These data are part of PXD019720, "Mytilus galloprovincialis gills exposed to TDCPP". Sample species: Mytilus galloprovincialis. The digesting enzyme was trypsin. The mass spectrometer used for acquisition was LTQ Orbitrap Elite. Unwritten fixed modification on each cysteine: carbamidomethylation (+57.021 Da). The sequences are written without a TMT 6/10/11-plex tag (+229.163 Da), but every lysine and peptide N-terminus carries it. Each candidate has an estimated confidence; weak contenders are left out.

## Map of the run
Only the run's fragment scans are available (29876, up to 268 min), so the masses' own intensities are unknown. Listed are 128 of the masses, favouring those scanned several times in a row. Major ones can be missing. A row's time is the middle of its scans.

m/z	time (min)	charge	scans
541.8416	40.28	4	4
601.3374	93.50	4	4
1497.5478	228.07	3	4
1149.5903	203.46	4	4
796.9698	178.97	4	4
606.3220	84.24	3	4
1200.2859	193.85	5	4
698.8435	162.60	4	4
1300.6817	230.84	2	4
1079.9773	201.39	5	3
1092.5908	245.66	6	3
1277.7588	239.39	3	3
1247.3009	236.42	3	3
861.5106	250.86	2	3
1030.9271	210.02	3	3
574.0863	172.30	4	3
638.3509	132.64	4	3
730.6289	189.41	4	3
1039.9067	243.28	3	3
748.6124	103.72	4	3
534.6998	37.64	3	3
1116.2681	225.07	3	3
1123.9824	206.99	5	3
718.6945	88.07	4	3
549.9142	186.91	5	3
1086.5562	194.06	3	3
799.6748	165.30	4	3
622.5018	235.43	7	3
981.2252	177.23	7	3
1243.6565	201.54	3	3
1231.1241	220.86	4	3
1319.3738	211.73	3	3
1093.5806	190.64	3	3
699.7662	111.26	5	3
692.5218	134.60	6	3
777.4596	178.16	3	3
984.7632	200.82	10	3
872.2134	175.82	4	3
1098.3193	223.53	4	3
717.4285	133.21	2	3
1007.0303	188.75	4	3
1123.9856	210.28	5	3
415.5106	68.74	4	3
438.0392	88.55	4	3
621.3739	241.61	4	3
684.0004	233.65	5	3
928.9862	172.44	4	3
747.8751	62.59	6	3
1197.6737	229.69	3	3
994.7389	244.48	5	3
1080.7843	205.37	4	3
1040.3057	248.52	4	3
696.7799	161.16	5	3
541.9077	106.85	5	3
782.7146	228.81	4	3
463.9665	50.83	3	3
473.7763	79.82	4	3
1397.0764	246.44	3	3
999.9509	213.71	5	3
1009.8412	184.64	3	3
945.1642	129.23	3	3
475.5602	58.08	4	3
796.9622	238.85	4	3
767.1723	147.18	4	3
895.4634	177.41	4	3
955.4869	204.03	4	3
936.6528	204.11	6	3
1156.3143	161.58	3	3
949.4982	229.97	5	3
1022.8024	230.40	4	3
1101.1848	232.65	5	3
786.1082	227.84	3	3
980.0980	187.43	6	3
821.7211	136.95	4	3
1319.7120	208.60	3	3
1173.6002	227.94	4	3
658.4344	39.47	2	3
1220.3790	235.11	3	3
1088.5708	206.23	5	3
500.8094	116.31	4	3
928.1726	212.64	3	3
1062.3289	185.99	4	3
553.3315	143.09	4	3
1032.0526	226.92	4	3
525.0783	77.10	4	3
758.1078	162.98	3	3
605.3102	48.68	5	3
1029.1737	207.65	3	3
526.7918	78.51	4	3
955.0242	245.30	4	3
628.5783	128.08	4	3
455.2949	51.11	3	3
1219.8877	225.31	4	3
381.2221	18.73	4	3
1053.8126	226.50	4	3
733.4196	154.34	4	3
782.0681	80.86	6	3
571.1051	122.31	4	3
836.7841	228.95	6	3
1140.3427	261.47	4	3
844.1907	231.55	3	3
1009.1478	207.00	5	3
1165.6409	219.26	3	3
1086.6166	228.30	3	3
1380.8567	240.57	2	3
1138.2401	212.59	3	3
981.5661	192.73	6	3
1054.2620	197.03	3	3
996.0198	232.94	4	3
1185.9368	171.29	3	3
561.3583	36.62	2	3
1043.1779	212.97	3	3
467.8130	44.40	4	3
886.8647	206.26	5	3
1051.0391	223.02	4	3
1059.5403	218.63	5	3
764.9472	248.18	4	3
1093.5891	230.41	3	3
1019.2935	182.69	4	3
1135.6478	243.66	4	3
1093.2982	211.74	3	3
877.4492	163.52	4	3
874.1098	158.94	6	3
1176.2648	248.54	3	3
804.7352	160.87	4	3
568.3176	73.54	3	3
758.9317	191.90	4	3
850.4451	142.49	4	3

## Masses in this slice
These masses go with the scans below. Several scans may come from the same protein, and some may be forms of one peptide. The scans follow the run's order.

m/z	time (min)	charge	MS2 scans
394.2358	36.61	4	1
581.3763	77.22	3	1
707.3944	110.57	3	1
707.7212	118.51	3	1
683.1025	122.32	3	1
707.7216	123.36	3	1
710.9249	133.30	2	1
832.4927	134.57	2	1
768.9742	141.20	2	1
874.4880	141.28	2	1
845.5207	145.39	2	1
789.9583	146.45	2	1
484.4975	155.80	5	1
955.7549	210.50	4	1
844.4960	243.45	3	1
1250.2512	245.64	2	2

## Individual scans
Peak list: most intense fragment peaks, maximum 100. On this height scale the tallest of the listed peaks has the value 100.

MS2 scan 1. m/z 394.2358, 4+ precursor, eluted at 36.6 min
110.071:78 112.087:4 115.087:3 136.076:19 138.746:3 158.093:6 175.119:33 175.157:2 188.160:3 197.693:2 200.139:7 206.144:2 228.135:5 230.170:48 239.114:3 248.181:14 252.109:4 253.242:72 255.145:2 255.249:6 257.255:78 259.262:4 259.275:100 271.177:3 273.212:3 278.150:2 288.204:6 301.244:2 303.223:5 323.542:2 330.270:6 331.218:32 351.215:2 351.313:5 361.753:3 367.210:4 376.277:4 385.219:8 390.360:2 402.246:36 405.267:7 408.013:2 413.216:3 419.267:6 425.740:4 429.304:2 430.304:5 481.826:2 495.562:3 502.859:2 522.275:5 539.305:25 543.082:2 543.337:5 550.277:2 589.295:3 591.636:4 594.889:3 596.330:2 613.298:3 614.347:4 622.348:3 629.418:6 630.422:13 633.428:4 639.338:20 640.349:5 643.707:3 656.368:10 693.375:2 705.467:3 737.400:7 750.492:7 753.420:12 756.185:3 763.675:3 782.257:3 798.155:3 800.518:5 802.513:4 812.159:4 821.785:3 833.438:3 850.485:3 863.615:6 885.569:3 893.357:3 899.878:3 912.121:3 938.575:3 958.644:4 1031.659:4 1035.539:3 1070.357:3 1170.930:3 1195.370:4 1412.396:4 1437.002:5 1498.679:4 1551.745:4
Top candidate: KYSPTHNIR - 0.99
Protein: LTD domain-containing protein (MGAL_10B025541, A0A8B6BUK4)
Labelled peaks: imm. H at 110.071; imm. R-17 at 112.087; imm. Y at 136.076; y(1)-17 at 158.093; y(1) at 175.119; intact tag at 230.170; y(2)-17 at 271.177; y(2) at 288.204; y(3)-17 at 385.219; y(3) at 402.246; b(3)(2+) at 419.267; y(4)-17 at 522.275; y(4) at 539.305; y(5)-18 at 622.348; y(5) at 640.349; y(6) at 737.400; b(2) at 750.492

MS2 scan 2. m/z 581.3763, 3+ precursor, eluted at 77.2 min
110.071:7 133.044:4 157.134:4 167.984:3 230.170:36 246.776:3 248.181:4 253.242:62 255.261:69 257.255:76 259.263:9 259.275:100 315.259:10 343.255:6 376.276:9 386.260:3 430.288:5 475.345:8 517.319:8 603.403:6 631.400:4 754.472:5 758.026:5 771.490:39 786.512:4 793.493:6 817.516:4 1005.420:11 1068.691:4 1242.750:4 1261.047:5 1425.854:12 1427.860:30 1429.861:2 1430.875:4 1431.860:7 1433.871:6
Top candidate: LSSPKPAQVK - 0.99
Protein: Apple domain-containing protein (MGAL_10B049696, A0A8B6CCQ6)
Labelled peaks: intact tag at 230.170; a(1) at 315.259; b(1) at 343.255; y(1) at 376.276; b(2) at 430.288; y(2) at 475.345; b(3) at 517.319; y(3) at 603.403; y(5)-17 at 754.472; y(5) at 771.490; b(6) at 1068.691

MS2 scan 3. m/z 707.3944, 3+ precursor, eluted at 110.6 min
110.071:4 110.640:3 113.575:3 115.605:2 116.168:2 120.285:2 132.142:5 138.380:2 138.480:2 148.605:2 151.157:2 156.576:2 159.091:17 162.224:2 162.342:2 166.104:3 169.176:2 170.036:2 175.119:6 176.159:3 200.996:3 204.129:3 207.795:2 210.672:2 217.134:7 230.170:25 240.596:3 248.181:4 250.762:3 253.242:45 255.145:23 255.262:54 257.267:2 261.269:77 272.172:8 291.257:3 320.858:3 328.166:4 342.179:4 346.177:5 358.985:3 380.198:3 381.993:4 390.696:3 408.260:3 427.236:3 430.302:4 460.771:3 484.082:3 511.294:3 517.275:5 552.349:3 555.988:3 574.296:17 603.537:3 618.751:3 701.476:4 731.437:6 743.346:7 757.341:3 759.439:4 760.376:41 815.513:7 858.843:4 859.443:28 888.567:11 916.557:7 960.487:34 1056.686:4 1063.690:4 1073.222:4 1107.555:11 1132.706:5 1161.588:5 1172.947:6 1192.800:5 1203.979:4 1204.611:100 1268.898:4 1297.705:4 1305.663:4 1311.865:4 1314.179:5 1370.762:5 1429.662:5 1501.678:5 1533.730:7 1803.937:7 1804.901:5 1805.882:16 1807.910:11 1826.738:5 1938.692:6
Top candidate: KNNTPFTVWGTGSPR - 0.99
Protein: GDP-L-fucose synthase (MGAL_10B027456, A0A8B6CCQ1)
Labelled peaks: imm. W at 159.091; y(1) at 175.119; intact tag at 230.170; y(2)-17 at 255.145; y(2) at 272.172; int TPF-18 at 328.166; y(3)-17 at 342.179; int TPF at 346.177; b(3)(2+) at 408.260; y(5) at 517.275; y(6) at 574.296; b(2) at 701.476; y(7)-17 at 743.346; y(7) at 760.376; b(3) at 815.513; y(8) at 859.443; a(4) at 888.567; b(4) at 916.557; y(9) at 960.487; y(10) at 1107.555; y(11) at 1204.611; y(12) at 1305.663; y(14) at 1533.730

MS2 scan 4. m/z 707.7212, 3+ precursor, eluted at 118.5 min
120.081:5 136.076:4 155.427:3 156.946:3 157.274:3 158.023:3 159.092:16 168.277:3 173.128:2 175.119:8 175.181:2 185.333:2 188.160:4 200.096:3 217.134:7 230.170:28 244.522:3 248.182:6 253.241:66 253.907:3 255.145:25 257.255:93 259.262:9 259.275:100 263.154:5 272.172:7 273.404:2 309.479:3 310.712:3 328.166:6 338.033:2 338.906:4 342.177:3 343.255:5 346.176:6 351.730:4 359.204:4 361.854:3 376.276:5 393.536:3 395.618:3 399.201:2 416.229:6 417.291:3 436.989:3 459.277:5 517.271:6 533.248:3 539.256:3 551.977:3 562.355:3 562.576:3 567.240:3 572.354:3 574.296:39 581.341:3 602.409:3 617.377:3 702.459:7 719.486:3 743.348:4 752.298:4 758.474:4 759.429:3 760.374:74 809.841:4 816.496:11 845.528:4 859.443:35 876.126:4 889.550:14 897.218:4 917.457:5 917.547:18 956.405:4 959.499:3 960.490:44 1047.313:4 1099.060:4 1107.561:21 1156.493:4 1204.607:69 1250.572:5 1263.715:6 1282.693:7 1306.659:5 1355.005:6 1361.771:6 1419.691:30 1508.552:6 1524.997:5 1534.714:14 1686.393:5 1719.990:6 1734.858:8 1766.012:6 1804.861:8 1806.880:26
Compared with scan 3, the neutral mass is about 0.98 Da heavier. The peaks in common include that scan's y(2), y(5), y(6), y(7), y(8), y(9), y(10) and y(11). Shifted by that mass: scan 3's b(2) to 702.459, b(3) to 816.496, b(4) to 917.547, y(14) to 1534.714.
Top candidate: KN(+0.98)NTPFTVWGTGSPR - 0.99
Protein: GDP-L-fucose synthase (MGAL_10B027456, A0A8B6CCQ1)
Labelled peaks: imm. F at 120.081; imm. W at 159.092; y(1) at 175.119; intact tag at 230.170; y(2)-17 at 255.145; y(2) at 272.172; int TPF-18 at 328.166; y(3)-17 at 342.177; int TPF at 346.176; b(2)(2+) at 351.730; y(3) at 359.204; y(4)-17 at 399.201; y(4) at 416.229; b(4)(2+) at 459.277; y(5) at 517.271; y(6) at 574.296; b(6)(2+) at 581.341; b(2) at 702.459; y(7)-17 at 743.348; y(7) at 760.374; b(3) at 816.496; y(8) at 859.443; a(4) at 889.550; b(4) at 917.547; y(9) at 960.490; y(10) at 1107.561; y(11) at 1204.607; b(8) at 1361.771; y(13) at 1419.691; y(14) at 1534.714

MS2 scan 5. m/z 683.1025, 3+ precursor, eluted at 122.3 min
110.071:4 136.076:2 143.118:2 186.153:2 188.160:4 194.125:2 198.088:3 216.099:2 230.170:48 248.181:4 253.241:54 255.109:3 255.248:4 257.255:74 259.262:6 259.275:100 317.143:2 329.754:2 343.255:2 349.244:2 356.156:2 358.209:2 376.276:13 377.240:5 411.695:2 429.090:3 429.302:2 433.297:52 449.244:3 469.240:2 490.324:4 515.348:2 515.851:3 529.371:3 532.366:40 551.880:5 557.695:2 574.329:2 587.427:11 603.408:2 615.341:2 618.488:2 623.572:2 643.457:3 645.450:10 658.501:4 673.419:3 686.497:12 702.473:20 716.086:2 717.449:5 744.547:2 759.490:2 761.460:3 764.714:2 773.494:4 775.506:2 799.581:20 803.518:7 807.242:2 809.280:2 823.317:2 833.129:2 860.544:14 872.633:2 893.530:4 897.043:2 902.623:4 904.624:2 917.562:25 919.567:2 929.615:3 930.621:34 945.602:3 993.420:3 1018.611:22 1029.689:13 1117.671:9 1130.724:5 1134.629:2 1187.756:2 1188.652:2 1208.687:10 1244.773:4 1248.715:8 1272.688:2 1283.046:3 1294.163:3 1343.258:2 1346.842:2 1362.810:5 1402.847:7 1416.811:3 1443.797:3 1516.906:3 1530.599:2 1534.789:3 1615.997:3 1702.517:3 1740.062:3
Top candidate: KVIMVTGGTGLVGK - 0.99
Protein: GDP-L-fucose synthase (MGAL_10B027456, A0A8B6CCQ1)
Labelled peaks: int TGG-18 at 198.088; int TGG at 216.099; intact tag at 230.170; int TGGT at 317.143; y(1) at 376.276; y(2) at 433.297; b(5)(2+) at 515.348; y(3) at 532.366; b(1) at 587.427; y(4) at 645.450; a(2) at 658.501; b(9)(2+) at 673.419; b(2) at 686.497; y(5) at 702.473; b(3) at 799.581; y(6) at 803.518; y(7) at 860.544; a(4) at 902.623; y(8) at 917.562; b(4) at 930.621; y(9) at 1018.611; b(5) at 1029.689; y(10) at 1117.671; b(7) at 1187.756; b(8) at 1244.773; y(11) at 1248.715; b(10) at 1402.847

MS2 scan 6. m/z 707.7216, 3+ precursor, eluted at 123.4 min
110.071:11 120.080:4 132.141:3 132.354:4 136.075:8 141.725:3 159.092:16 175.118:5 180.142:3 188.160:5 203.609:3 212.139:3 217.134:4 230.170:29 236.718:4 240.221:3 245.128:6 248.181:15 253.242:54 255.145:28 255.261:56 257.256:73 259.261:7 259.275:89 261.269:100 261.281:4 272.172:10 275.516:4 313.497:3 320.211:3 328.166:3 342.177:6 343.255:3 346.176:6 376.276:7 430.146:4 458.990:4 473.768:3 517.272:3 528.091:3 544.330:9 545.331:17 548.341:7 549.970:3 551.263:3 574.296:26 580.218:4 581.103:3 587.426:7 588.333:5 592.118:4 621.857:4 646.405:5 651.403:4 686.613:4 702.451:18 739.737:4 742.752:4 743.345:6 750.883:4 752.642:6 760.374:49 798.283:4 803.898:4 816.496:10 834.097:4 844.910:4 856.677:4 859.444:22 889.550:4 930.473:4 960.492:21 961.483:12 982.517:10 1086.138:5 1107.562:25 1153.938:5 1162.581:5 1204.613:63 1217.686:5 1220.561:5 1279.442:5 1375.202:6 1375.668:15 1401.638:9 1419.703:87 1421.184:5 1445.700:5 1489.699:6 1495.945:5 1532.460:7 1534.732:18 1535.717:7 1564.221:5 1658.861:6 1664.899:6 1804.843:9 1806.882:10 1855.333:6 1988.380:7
The same precursor as scan 4, but 5 min later. Recurring here: scan 4's y(6), y(7), y(8), y(9), y(10), y(11), y(13) and y(14).
Top candidate: KN(+0.98)NTPFTVWGTGSPR - 0.99
Protein: GDP-L-fucose synthase (MGAL_10B027456, A0A8B6CCQ1)
Labelled peaks: imm. F at 120.080; imm. W at 159.092; y(1) at 175.118; intact tag at 230.170; y(2)-17 at 255.145; y(2) at 272.172; int TPF-18 at 328.166; y(3)-17 at 342.177; int TPF at 346.176; y(5) at 517.272; y(6) at 574.296; b(1) at 587.426; b(2) at 702.451; y(7)-17 at 743.345; y(7) at 760.374; b(3) at 816.496; y(8) at 859.444; y(9) at 960.492; y(10) at 1107.562; y(11) at 1204.613; y(13) at 1419.703; y(14) at 1534.732

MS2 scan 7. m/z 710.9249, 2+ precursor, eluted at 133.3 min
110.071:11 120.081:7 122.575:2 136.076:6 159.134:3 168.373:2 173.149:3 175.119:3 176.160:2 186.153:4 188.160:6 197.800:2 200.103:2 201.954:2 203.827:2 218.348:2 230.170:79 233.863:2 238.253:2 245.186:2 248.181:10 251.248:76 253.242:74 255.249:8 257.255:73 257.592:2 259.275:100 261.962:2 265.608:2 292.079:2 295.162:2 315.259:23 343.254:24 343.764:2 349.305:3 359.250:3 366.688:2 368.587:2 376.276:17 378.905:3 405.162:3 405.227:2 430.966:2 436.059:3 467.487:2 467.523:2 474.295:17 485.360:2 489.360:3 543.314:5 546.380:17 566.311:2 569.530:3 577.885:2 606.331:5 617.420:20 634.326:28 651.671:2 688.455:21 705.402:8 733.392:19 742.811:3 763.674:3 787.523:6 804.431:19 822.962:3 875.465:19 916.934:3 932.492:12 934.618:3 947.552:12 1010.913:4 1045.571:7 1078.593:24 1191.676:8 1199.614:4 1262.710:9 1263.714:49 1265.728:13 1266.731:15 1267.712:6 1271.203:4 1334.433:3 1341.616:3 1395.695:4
Top candidate: IMCVAAGIK - 0.99
Protein: Prostaglandin-H2 D-isomerase / glutathione transferase (MGAL_10B019345, A0A8B6GEG5)
Labelled peaks: int AAG at 200.103; intact tag at 230.170; a(1) at 315.259; b(1) at 343.254; y(1)-17 at 359.250; y(1) at 376.276; b(2) at 474.295; y(2) at 489.360; y(3) at 546.380; a(3) at 606.331; y(4) at 617.420; b(3) at 634.326; y(5) at 688.455; a(4) at 705.402; b(4) at 733.392; y(6) at 787.523; b(5) at 804.431; b(6) at 875.465; b(7) at 932.492; y(7) at 947.552; b(8) at 1045.571; y(8) at 1078.593

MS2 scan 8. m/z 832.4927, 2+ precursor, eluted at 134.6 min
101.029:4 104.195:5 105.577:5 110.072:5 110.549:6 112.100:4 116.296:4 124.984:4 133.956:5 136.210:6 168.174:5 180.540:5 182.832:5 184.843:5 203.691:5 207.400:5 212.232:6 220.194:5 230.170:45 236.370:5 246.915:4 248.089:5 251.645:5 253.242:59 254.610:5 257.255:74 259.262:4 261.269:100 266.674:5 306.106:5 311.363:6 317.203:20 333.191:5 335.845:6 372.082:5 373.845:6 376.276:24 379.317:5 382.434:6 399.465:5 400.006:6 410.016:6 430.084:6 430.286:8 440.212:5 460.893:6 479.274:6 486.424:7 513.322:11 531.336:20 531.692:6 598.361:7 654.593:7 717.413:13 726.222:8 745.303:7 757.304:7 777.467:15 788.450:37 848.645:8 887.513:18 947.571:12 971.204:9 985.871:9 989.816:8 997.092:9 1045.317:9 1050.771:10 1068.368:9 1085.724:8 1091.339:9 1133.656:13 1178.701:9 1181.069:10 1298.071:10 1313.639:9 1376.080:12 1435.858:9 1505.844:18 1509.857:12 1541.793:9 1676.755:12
Top candidate: SLTWAVNSTVK - 0.99
Protein: Uncharacterized protein (MGAL_10B007002, A0A8B6GFL2)
Labelled peaks: intact tag at 230.170; b(1) at 317.203; y(1) at 376.276; b(2) at 430.286; b(3)-18 at 513.322; b(3) at 531.336; b(4) at 717.413; y(5) at 777.467; b(5) at 788.450; b(6) at 887.513; y(7) at 947.571; y(8) at 1133.656

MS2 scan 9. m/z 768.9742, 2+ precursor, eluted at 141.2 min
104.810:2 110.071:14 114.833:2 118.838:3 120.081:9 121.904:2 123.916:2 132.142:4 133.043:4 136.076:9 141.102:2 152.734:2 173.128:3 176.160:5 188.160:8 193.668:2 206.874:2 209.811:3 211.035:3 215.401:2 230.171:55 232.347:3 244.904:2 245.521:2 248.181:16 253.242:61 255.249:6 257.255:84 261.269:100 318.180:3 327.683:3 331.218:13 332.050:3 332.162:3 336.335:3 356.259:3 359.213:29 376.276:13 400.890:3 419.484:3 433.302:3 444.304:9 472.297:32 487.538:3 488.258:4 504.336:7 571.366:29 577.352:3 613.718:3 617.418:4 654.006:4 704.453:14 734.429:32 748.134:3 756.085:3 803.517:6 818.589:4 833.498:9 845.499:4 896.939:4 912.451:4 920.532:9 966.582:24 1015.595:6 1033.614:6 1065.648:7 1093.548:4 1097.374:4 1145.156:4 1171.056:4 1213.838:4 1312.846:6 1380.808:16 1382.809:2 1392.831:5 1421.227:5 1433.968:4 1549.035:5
Top candidate: ELVYVSLQK - 0.99
Protein: Uncharacterized protein (MGAL_10B059633, A0A8B6HTR7)
Labelled peaks: imm. Y at 136.076; intact tag at 230.171; a(1) at 331.218; b(1) at 359.213; y(1) at 376.276; a(2) at 444.304; b(2) at 472.297; y(2) at 504.336; b(3) at 571.366; y(3) at 617.418; y(4) at 704.453; b(4) at 734.429; y(5) at 803.517; b(5) at 833.498; b(6) at 920.532; y(6) at 966.582; b(7)-18 at 1015.595; b(7) at 1033.614; y(7) at 1065.648

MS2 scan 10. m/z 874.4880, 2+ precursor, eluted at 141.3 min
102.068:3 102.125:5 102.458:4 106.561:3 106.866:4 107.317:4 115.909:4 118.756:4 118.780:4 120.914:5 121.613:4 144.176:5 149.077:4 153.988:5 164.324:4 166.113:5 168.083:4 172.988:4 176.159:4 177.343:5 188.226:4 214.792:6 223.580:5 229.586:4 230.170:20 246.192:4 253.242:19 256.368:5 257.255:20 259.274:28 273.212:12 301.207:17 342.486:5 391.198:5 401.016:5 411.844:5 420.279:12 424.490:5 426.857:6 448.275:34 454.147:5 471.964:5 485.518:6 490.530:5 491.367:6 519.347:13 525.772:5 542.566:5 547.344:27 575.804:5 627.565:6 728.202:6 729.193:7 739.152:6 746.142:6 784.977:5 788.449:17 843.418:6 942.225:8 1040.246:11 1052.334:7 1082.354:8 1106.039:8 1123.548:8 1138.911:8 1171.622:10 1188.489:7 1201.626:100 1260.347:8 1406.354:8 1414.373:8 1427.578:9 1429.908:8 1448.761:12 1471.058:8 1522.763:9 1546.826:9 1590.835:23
Top candidate: AFVPGSPNTVVQFR - 0.90
Protein: Cadherin domain-containing protein (MGAL_10B071601, A0A8B6GW69)
Labelled peaks: intact tag at 230.170; a(1) at 273.212; b(1) at 301.207; a(2) at 420.279; b(2) at 448.275; a(3) at 519.347; b(3) at 547.344; b(6) at 788.449; y(11) at 1201.626

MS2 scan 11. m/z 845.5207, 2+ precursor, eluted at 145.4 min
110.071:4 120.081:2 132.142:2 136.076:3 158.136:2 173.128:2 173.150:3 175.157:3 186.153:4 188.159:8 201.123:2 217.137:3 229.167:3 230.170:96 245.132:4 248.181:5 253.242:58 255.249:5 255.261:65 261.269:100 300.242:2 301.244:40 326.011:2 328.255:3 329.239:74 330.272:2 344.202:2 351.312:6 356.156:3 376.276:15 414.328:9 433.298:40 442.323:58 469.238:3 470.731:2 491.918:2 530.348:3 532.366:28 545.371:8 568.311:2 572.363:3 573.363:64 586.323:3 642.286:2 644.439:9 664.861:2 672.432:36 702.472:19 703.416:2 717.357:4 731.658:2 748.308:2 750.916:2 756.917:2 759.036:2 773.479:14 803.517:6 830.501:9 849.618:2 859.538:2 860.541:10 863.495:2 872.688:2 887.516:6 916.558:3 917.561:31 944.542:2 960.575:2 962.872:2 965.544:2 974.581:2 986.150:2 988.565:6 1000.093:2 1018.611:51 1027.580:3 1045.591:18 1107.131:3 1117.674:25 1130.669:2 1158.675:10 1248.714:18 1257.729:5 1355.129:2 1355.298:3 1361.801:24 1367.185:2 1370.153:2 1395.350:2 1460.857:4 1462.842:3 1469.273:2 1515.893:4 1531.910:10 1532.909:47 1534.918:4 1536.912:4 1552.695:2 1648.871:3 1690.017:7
Against scan 5, the neutral mass is about 357.26 Da lighter. Recurring here: scan 5's y(3), y(5), y(6), y(7), y(8), y(9), y(10) and y(11). Moved by the same mass: scan 5's b(2) to 329.239 (b(1) here), b(3) to 442.323 (b(2) here), b(4) to 573.363 (b(3) here), b(5) to 672.432 (b(4) here), b(7) to 830.501 (b(6) here).
Top candidate: VIMVTGGTGLVGK - 0.99
Protein: GDP-L-fucose synthase (MGAL_10B027456, A0A8B6CCQ1)
Labelled peaks: int VT-28 at 173.128; int VT at 201.123; int IM-28 at 217.137; intact tag at 230.170; int IM at 245.132; a(1) at 301.244; b(1) at 329.239; int IMV at 344.202; y(1) at 376.276; a(2) at 414.328; y(2) at 433.298; b(2) at 442.323; y(3) at 532.366; a(3) at 545.371; b(3) at 573.363; a(4) at 644.439; b(4) at 672.432; y(5) at 702.472; b(5) at 773.479; y(6) at 803.517; b(6) at 830.501; y(7) at 860.541; b(7) at 887.516; y(8) at 917.561; a(8) at 960.575; b(8) at 988.565; y(9) at 1018.611; b(9)-18 at 1027.580; b(9) at 1045.591; y(10) at 1117.674; b(10) at 1158.675; y(11) at 1248.714; y(12) at 1361.801

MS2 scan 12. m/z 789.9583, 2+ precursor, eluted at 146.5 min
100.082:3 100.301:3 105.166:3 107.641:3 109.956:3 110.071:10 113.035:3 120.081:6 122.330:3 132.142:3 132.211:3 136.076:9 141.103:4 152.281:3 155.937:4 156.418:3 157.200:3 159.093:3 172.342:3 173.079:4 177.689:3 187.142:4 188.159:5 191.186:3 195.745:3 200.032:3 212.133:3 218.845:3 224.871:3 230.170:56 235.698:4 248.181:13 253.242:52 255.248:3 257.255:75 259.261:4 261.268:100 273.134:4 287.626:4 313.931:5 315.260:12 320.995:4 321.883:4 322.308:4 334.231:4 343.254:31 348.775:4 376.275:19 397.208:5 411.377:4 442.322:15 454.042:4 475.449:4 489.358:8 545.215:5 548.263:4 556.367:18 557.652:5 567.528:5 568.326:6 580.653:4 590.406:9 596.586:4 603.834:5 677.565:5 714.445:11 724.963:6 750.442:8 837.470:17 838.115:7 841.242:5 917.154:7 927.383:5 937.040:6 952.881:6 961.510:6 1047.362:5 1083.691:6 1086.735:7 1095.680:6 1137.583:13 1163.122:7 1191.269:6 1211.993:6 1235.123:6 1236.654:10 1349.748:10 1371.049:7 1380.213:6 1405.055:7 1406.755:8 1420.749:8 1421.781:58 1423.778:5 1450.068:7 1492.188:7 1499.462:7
Top candidate: LVNWSCTLK - 0.99
Protein: valine--tRNA ligase (MGAL_10B045421, A0A8B6H0F3)
Labelled peaks: imm. W at 159.093; intact tag at 230.170; a(1) at 315.260; b(1) at 343.254; y(1) at 376.275; b(2) at 442.322; y(2) at 489.358; b(3) at 556.367; y(3) at 590.406; y(4) at 750.442; y(5) at 837.470; y(7) at 1137.583; y(8) at 1236.654

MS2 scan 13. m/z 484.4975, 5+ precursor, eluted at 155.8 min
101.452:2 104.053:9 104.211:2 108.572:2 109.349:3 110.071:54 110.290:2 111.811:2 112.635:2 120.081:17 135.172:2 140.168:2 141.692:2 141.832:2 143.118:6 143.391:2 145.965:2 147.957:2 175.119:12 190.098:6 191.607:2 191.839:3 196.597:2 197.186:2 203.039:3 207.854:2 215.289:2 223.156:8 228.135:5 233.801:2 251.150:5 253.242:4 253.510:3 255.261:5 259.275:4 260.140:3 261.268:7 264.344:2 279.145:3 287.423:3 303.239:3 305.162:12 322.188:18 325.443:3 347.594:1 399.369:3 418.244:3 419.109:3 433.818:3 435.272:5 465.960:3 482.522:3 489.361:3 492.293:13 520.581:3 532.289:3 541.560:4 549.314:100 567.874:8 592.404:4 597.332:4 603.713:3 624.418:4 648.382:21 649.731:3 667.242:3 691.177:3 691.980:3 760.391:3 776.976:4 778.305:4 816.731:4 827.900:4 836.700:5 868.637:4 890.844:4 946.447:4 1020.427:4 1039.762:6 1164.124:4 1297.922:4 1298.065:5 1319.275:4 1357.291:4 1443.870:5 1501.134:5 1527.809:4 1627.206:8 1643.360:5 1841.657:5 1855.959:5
Top candidate: IKPTHVIHLAAMVGGLFR - 0.90
Protein: GDP-L-fucose synthase (MGAL_10B027456, A0A8B6CCQ1)
Labelled peaks: imm. M at 104.053; imm. H at 110.071; imm. F at 120.081; y(1) at 175.119; int IH-28 at 223.156; int GGL at 228.135; int IH at 251.150; y(2)-17 at 305.162; y(2) at 322.188; y(3)-17 at 418.244; y(3) at 435.272; y(4) at 492.293; y(5)-17 at 532.289; y(5) at 549.314; b(6)(2+) at 567.874; b(7)(2+) at 624.418; y(6) at 648.382

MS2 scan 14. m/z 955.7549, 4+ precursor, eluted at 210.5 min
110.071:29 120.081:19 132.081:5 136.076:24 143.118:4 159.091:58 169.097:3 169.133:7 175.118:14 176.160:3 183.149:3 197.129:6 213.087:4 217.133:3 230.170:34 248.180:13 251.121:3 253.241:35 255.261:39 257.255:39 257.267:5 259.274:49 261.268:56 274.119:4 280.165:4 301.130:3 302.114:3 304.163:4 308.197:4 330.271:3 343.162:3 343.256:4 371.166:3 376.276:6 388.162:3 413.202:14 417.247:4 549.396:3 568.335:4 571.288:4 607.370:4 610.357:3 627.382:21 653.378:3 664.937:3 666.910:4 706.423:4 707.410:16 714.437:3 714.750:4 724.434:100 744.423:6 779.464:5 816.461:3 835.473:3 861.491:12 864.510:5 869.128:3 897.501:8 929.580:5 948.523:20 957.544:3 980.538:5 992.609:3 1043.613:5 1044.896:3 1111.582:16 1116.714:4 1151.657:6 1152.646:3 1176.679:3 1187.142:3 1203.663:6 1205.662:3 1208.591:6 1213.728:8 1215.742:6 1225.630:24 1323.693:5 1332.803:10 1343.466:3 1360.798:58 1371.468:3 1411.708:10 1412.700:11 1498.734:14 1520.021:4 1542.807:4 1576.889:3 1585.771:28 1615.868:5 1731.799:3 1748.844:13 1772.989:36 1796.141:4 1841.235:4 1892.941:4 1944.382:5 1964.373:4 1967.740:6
Top candidate: LNKDNLGFPVTDWLYSSWNYSHPPLLER - 0.99
Protein: CAAX prenyl protease (MGAL_10B018540, A0A8B6HNI8)
Labelled peaks: imm. H at 110.071; imm. F at 120.081; imm. Y at 136.076; imm. W at 159.091; int PV-28 at 169.133; y(1) at 175.118; int PV at 197.129; intact tag at 230.170; int SW at 274.119; int WN at 301.130; int DW at 302.114; y(2) at 304.163; int PPL at 308.197; int DNL at 343.162; b(1) at 343.256; int SWN at 388.162; int PVTD at 413.202; y(3) at 417.247; b(7)(2+) at 607.370; y(5)-17 at 610.357; y(5) at 627.382; y(6)-18 at 706.423; y(6)-17 at 707.410; y(6) at 724.434; y(7) at 861.491; b(4) at 929.580; y(8) at 948.523; b(5) at 1043.613; y(9) at 1111.582; y(10)-17 at 1208.591; b(7) at 1213.728; y(10) at 1225.630; a(8) at 1332.803; b(8) at 1360.798; y(11) at 1411.708; y(11)+i at 1412.700; y(12) at 1498.734; y(13) at 1585.771; y(14)-17 at 1731.799; y(14) at 1748.844; b(12) at 1772.989

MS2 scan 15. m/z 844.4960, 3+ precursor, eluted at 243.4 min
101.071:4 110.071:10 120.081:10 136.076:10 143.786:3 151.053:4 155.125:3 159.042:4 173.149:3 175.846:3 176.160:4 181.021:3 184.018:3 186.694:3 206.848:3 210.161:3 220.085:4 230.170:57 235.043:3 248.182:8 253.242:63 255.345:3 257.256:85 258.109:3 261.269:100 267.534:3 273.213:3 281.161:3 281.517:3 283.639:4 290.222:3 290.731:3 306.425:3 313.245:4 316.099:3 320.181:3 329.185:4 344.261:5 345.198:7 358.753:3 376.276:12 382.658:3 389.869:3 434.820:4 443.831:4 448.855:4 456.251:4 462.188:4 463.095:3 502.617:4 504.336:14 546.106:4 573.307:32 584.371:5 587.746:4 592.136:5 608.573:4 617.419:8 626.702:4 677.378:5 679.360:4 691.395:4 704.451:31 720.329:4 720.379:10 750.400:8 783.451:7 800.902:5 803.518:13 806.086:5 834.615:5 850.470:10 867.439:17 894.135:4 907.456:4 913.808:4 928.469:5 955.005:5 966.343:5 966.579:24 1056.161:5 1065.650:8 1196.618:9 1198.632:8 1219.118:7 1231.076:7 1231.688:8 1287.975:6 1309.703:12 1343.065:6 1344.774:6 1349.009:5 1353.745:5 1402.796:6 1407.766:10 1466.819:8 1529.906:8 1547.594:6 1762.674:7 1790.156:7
Against scan 9, the neutral mass is about 994.53 Da heavier. Shared peaks include scan 9's y(1), y(2), y(3), y(4), y(5), y(6) and y(7). Moved by the same mass: that scan's b(1) to 1353.745 (b(7) here), b(2) to 1466.819 (b(8) here).
Top candidate: DLDFFKELVYVSLQK - 0.99
Protein: Uncharacterized protein (MGAL_10B059633, A0A8B6HTR7)
Labelled peaks: imm. Q at 101.071; imm. F at 120.081; imm. Y at 136.076; intact tag at 230.170; b(1) at 345.198; y(1) at 376.276; y(2) at 504.336; b(3) at 573.307; y(3) at 617.419; b(7)(2+) at 677.378; y(4) at 704.451; b(4) at 720.379; b(9)(2+) at 783.451; y(5) at 803.518; b(5) at 867.439; y(6) at 966.579; y(7) at 1065.650; b(7) at 1353.745; b(8) at 1466.819

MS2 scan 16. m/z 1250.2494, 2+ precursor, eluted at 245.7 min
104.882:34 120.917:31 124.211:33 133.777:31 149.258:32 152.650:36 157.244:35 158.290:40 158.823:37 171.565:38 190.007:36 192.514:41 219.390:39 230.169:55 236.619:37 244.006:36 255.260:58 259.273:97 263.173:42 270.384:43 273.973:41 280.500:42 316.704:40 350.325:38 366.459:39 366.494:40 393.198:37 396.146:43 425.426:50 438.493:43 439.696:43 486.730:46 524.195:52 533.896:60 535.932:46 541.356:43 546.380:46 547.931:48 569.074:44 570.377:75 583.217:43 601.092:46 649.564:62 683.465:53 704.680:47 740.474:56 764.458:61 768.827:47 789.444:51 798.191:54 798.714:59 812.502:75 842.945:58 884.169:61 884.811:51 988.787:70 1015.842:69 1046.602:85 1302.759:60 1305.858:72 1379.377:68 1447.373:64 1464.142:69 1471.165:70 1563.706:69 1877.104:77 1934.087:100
Top candidate: LVQIEYALAAVAAGAPSVGIK - 0.45
Protein: Proteasome subunit alpha type-2 (MGAL_10B088787, A0A8B6EMV2), if the peptide is right
Labelled peaks: intact tag at 230.169; y(3) at 546.380; b(3) at 570.377; b(4) at 683.465; b(5) at 812.502; b(7) at 1046.602

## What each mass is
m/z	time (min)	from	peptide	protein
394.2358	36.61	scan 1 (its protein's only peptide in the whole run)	KYSPTHNIR	LTD domain-containing protein (A0A8B6BUK4) (rests on one peptide)
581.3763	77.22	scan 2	LSSPKPAQVK	Apple domain-containing protein (A0A8B6CCQ6)
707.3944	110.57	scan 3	KNNTPFTVWGTGSPR	GDP-L-fucose synthase (A0A8B6CCQ1)
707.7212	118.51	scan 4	KN(+0.98)NTPFTVWGTGSPR	GDP-L-fucose synthase (A0A8B6CCQ1)
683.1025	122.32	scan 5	KVIMVTGGTGLVGK	GDP-L-fucose synthase (A0A8B6CCQ1)
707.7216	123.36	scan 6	KN(+0.98)NTPFTVWGTGSPR	GDP-L-fucose synthase (A0A8B6CCQ1)
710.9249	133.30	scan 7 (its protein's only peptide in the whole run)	IMCVAAGIK	Prostaglandin-H2 D-isomerase / glutathione transferase (A0A8B6GEG5) (rests on one peptide)
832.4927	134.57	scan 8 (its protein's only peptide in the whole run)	SLTWAVNSTVK	Uncharacterized protein (A0A8B6GFL2) (rests on one peptide)
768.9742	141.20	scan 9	ELVYVSLQK	Uncharacterized protein (A0A8B6HTR7)
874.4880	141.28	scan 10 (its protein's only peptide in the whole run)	AFVPGSPNTVVQFR	Cadherin domain-containing protein (A0A8B6GW69) (rests on one peptide)
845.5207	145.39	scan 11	VIMVTGGTGLVGK	GDP-L-fucose synthase (A0A8B6CCQ1)
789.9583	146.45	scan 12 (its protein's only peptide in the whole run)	LVNWSCTLK	valine--tRNA ligase (A0A8B6H0F3) (rests on one peptide)
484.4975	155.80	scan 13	IKPTHVIHLAAMVGGLFR	GDP-L-fucose synthase (A0A8B6CCQ1)
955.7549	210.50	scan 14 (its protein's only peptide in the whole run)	LNKDNLGFPVTDWLYSSWNYSHPPLLER	CAAX prenyl protease (A0A8B6HNI8) (rests on one peptide)
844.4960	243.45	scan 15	DLDFFKELVYVSLQK	Uncharacterized protein (A0A8B6HTR7)
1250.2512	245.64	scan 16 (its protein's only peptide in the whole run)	LVQIEYALAAVAAGAPSVGIK (only a guess)	Proteasome subunit alpha type-2 (A0A8B6EMV2), if the peptide is right (rests on one peptide)

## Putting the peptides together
- Scans 3, 4, 5, 6, 11 and 13: 4 peptides of GDP-L-fucose synthase (MGAL_10B027456, A0A8B6CCQ1). These scans cover residues 5-18, 58-75 and 197-211 of its 318 residues.
- Scans 9 and 15: 2 peptides of Uncharacterized protein (MGAL_10B059633, A0A8B6HTR7). These scans cover residues 49-63 of its 120 residues.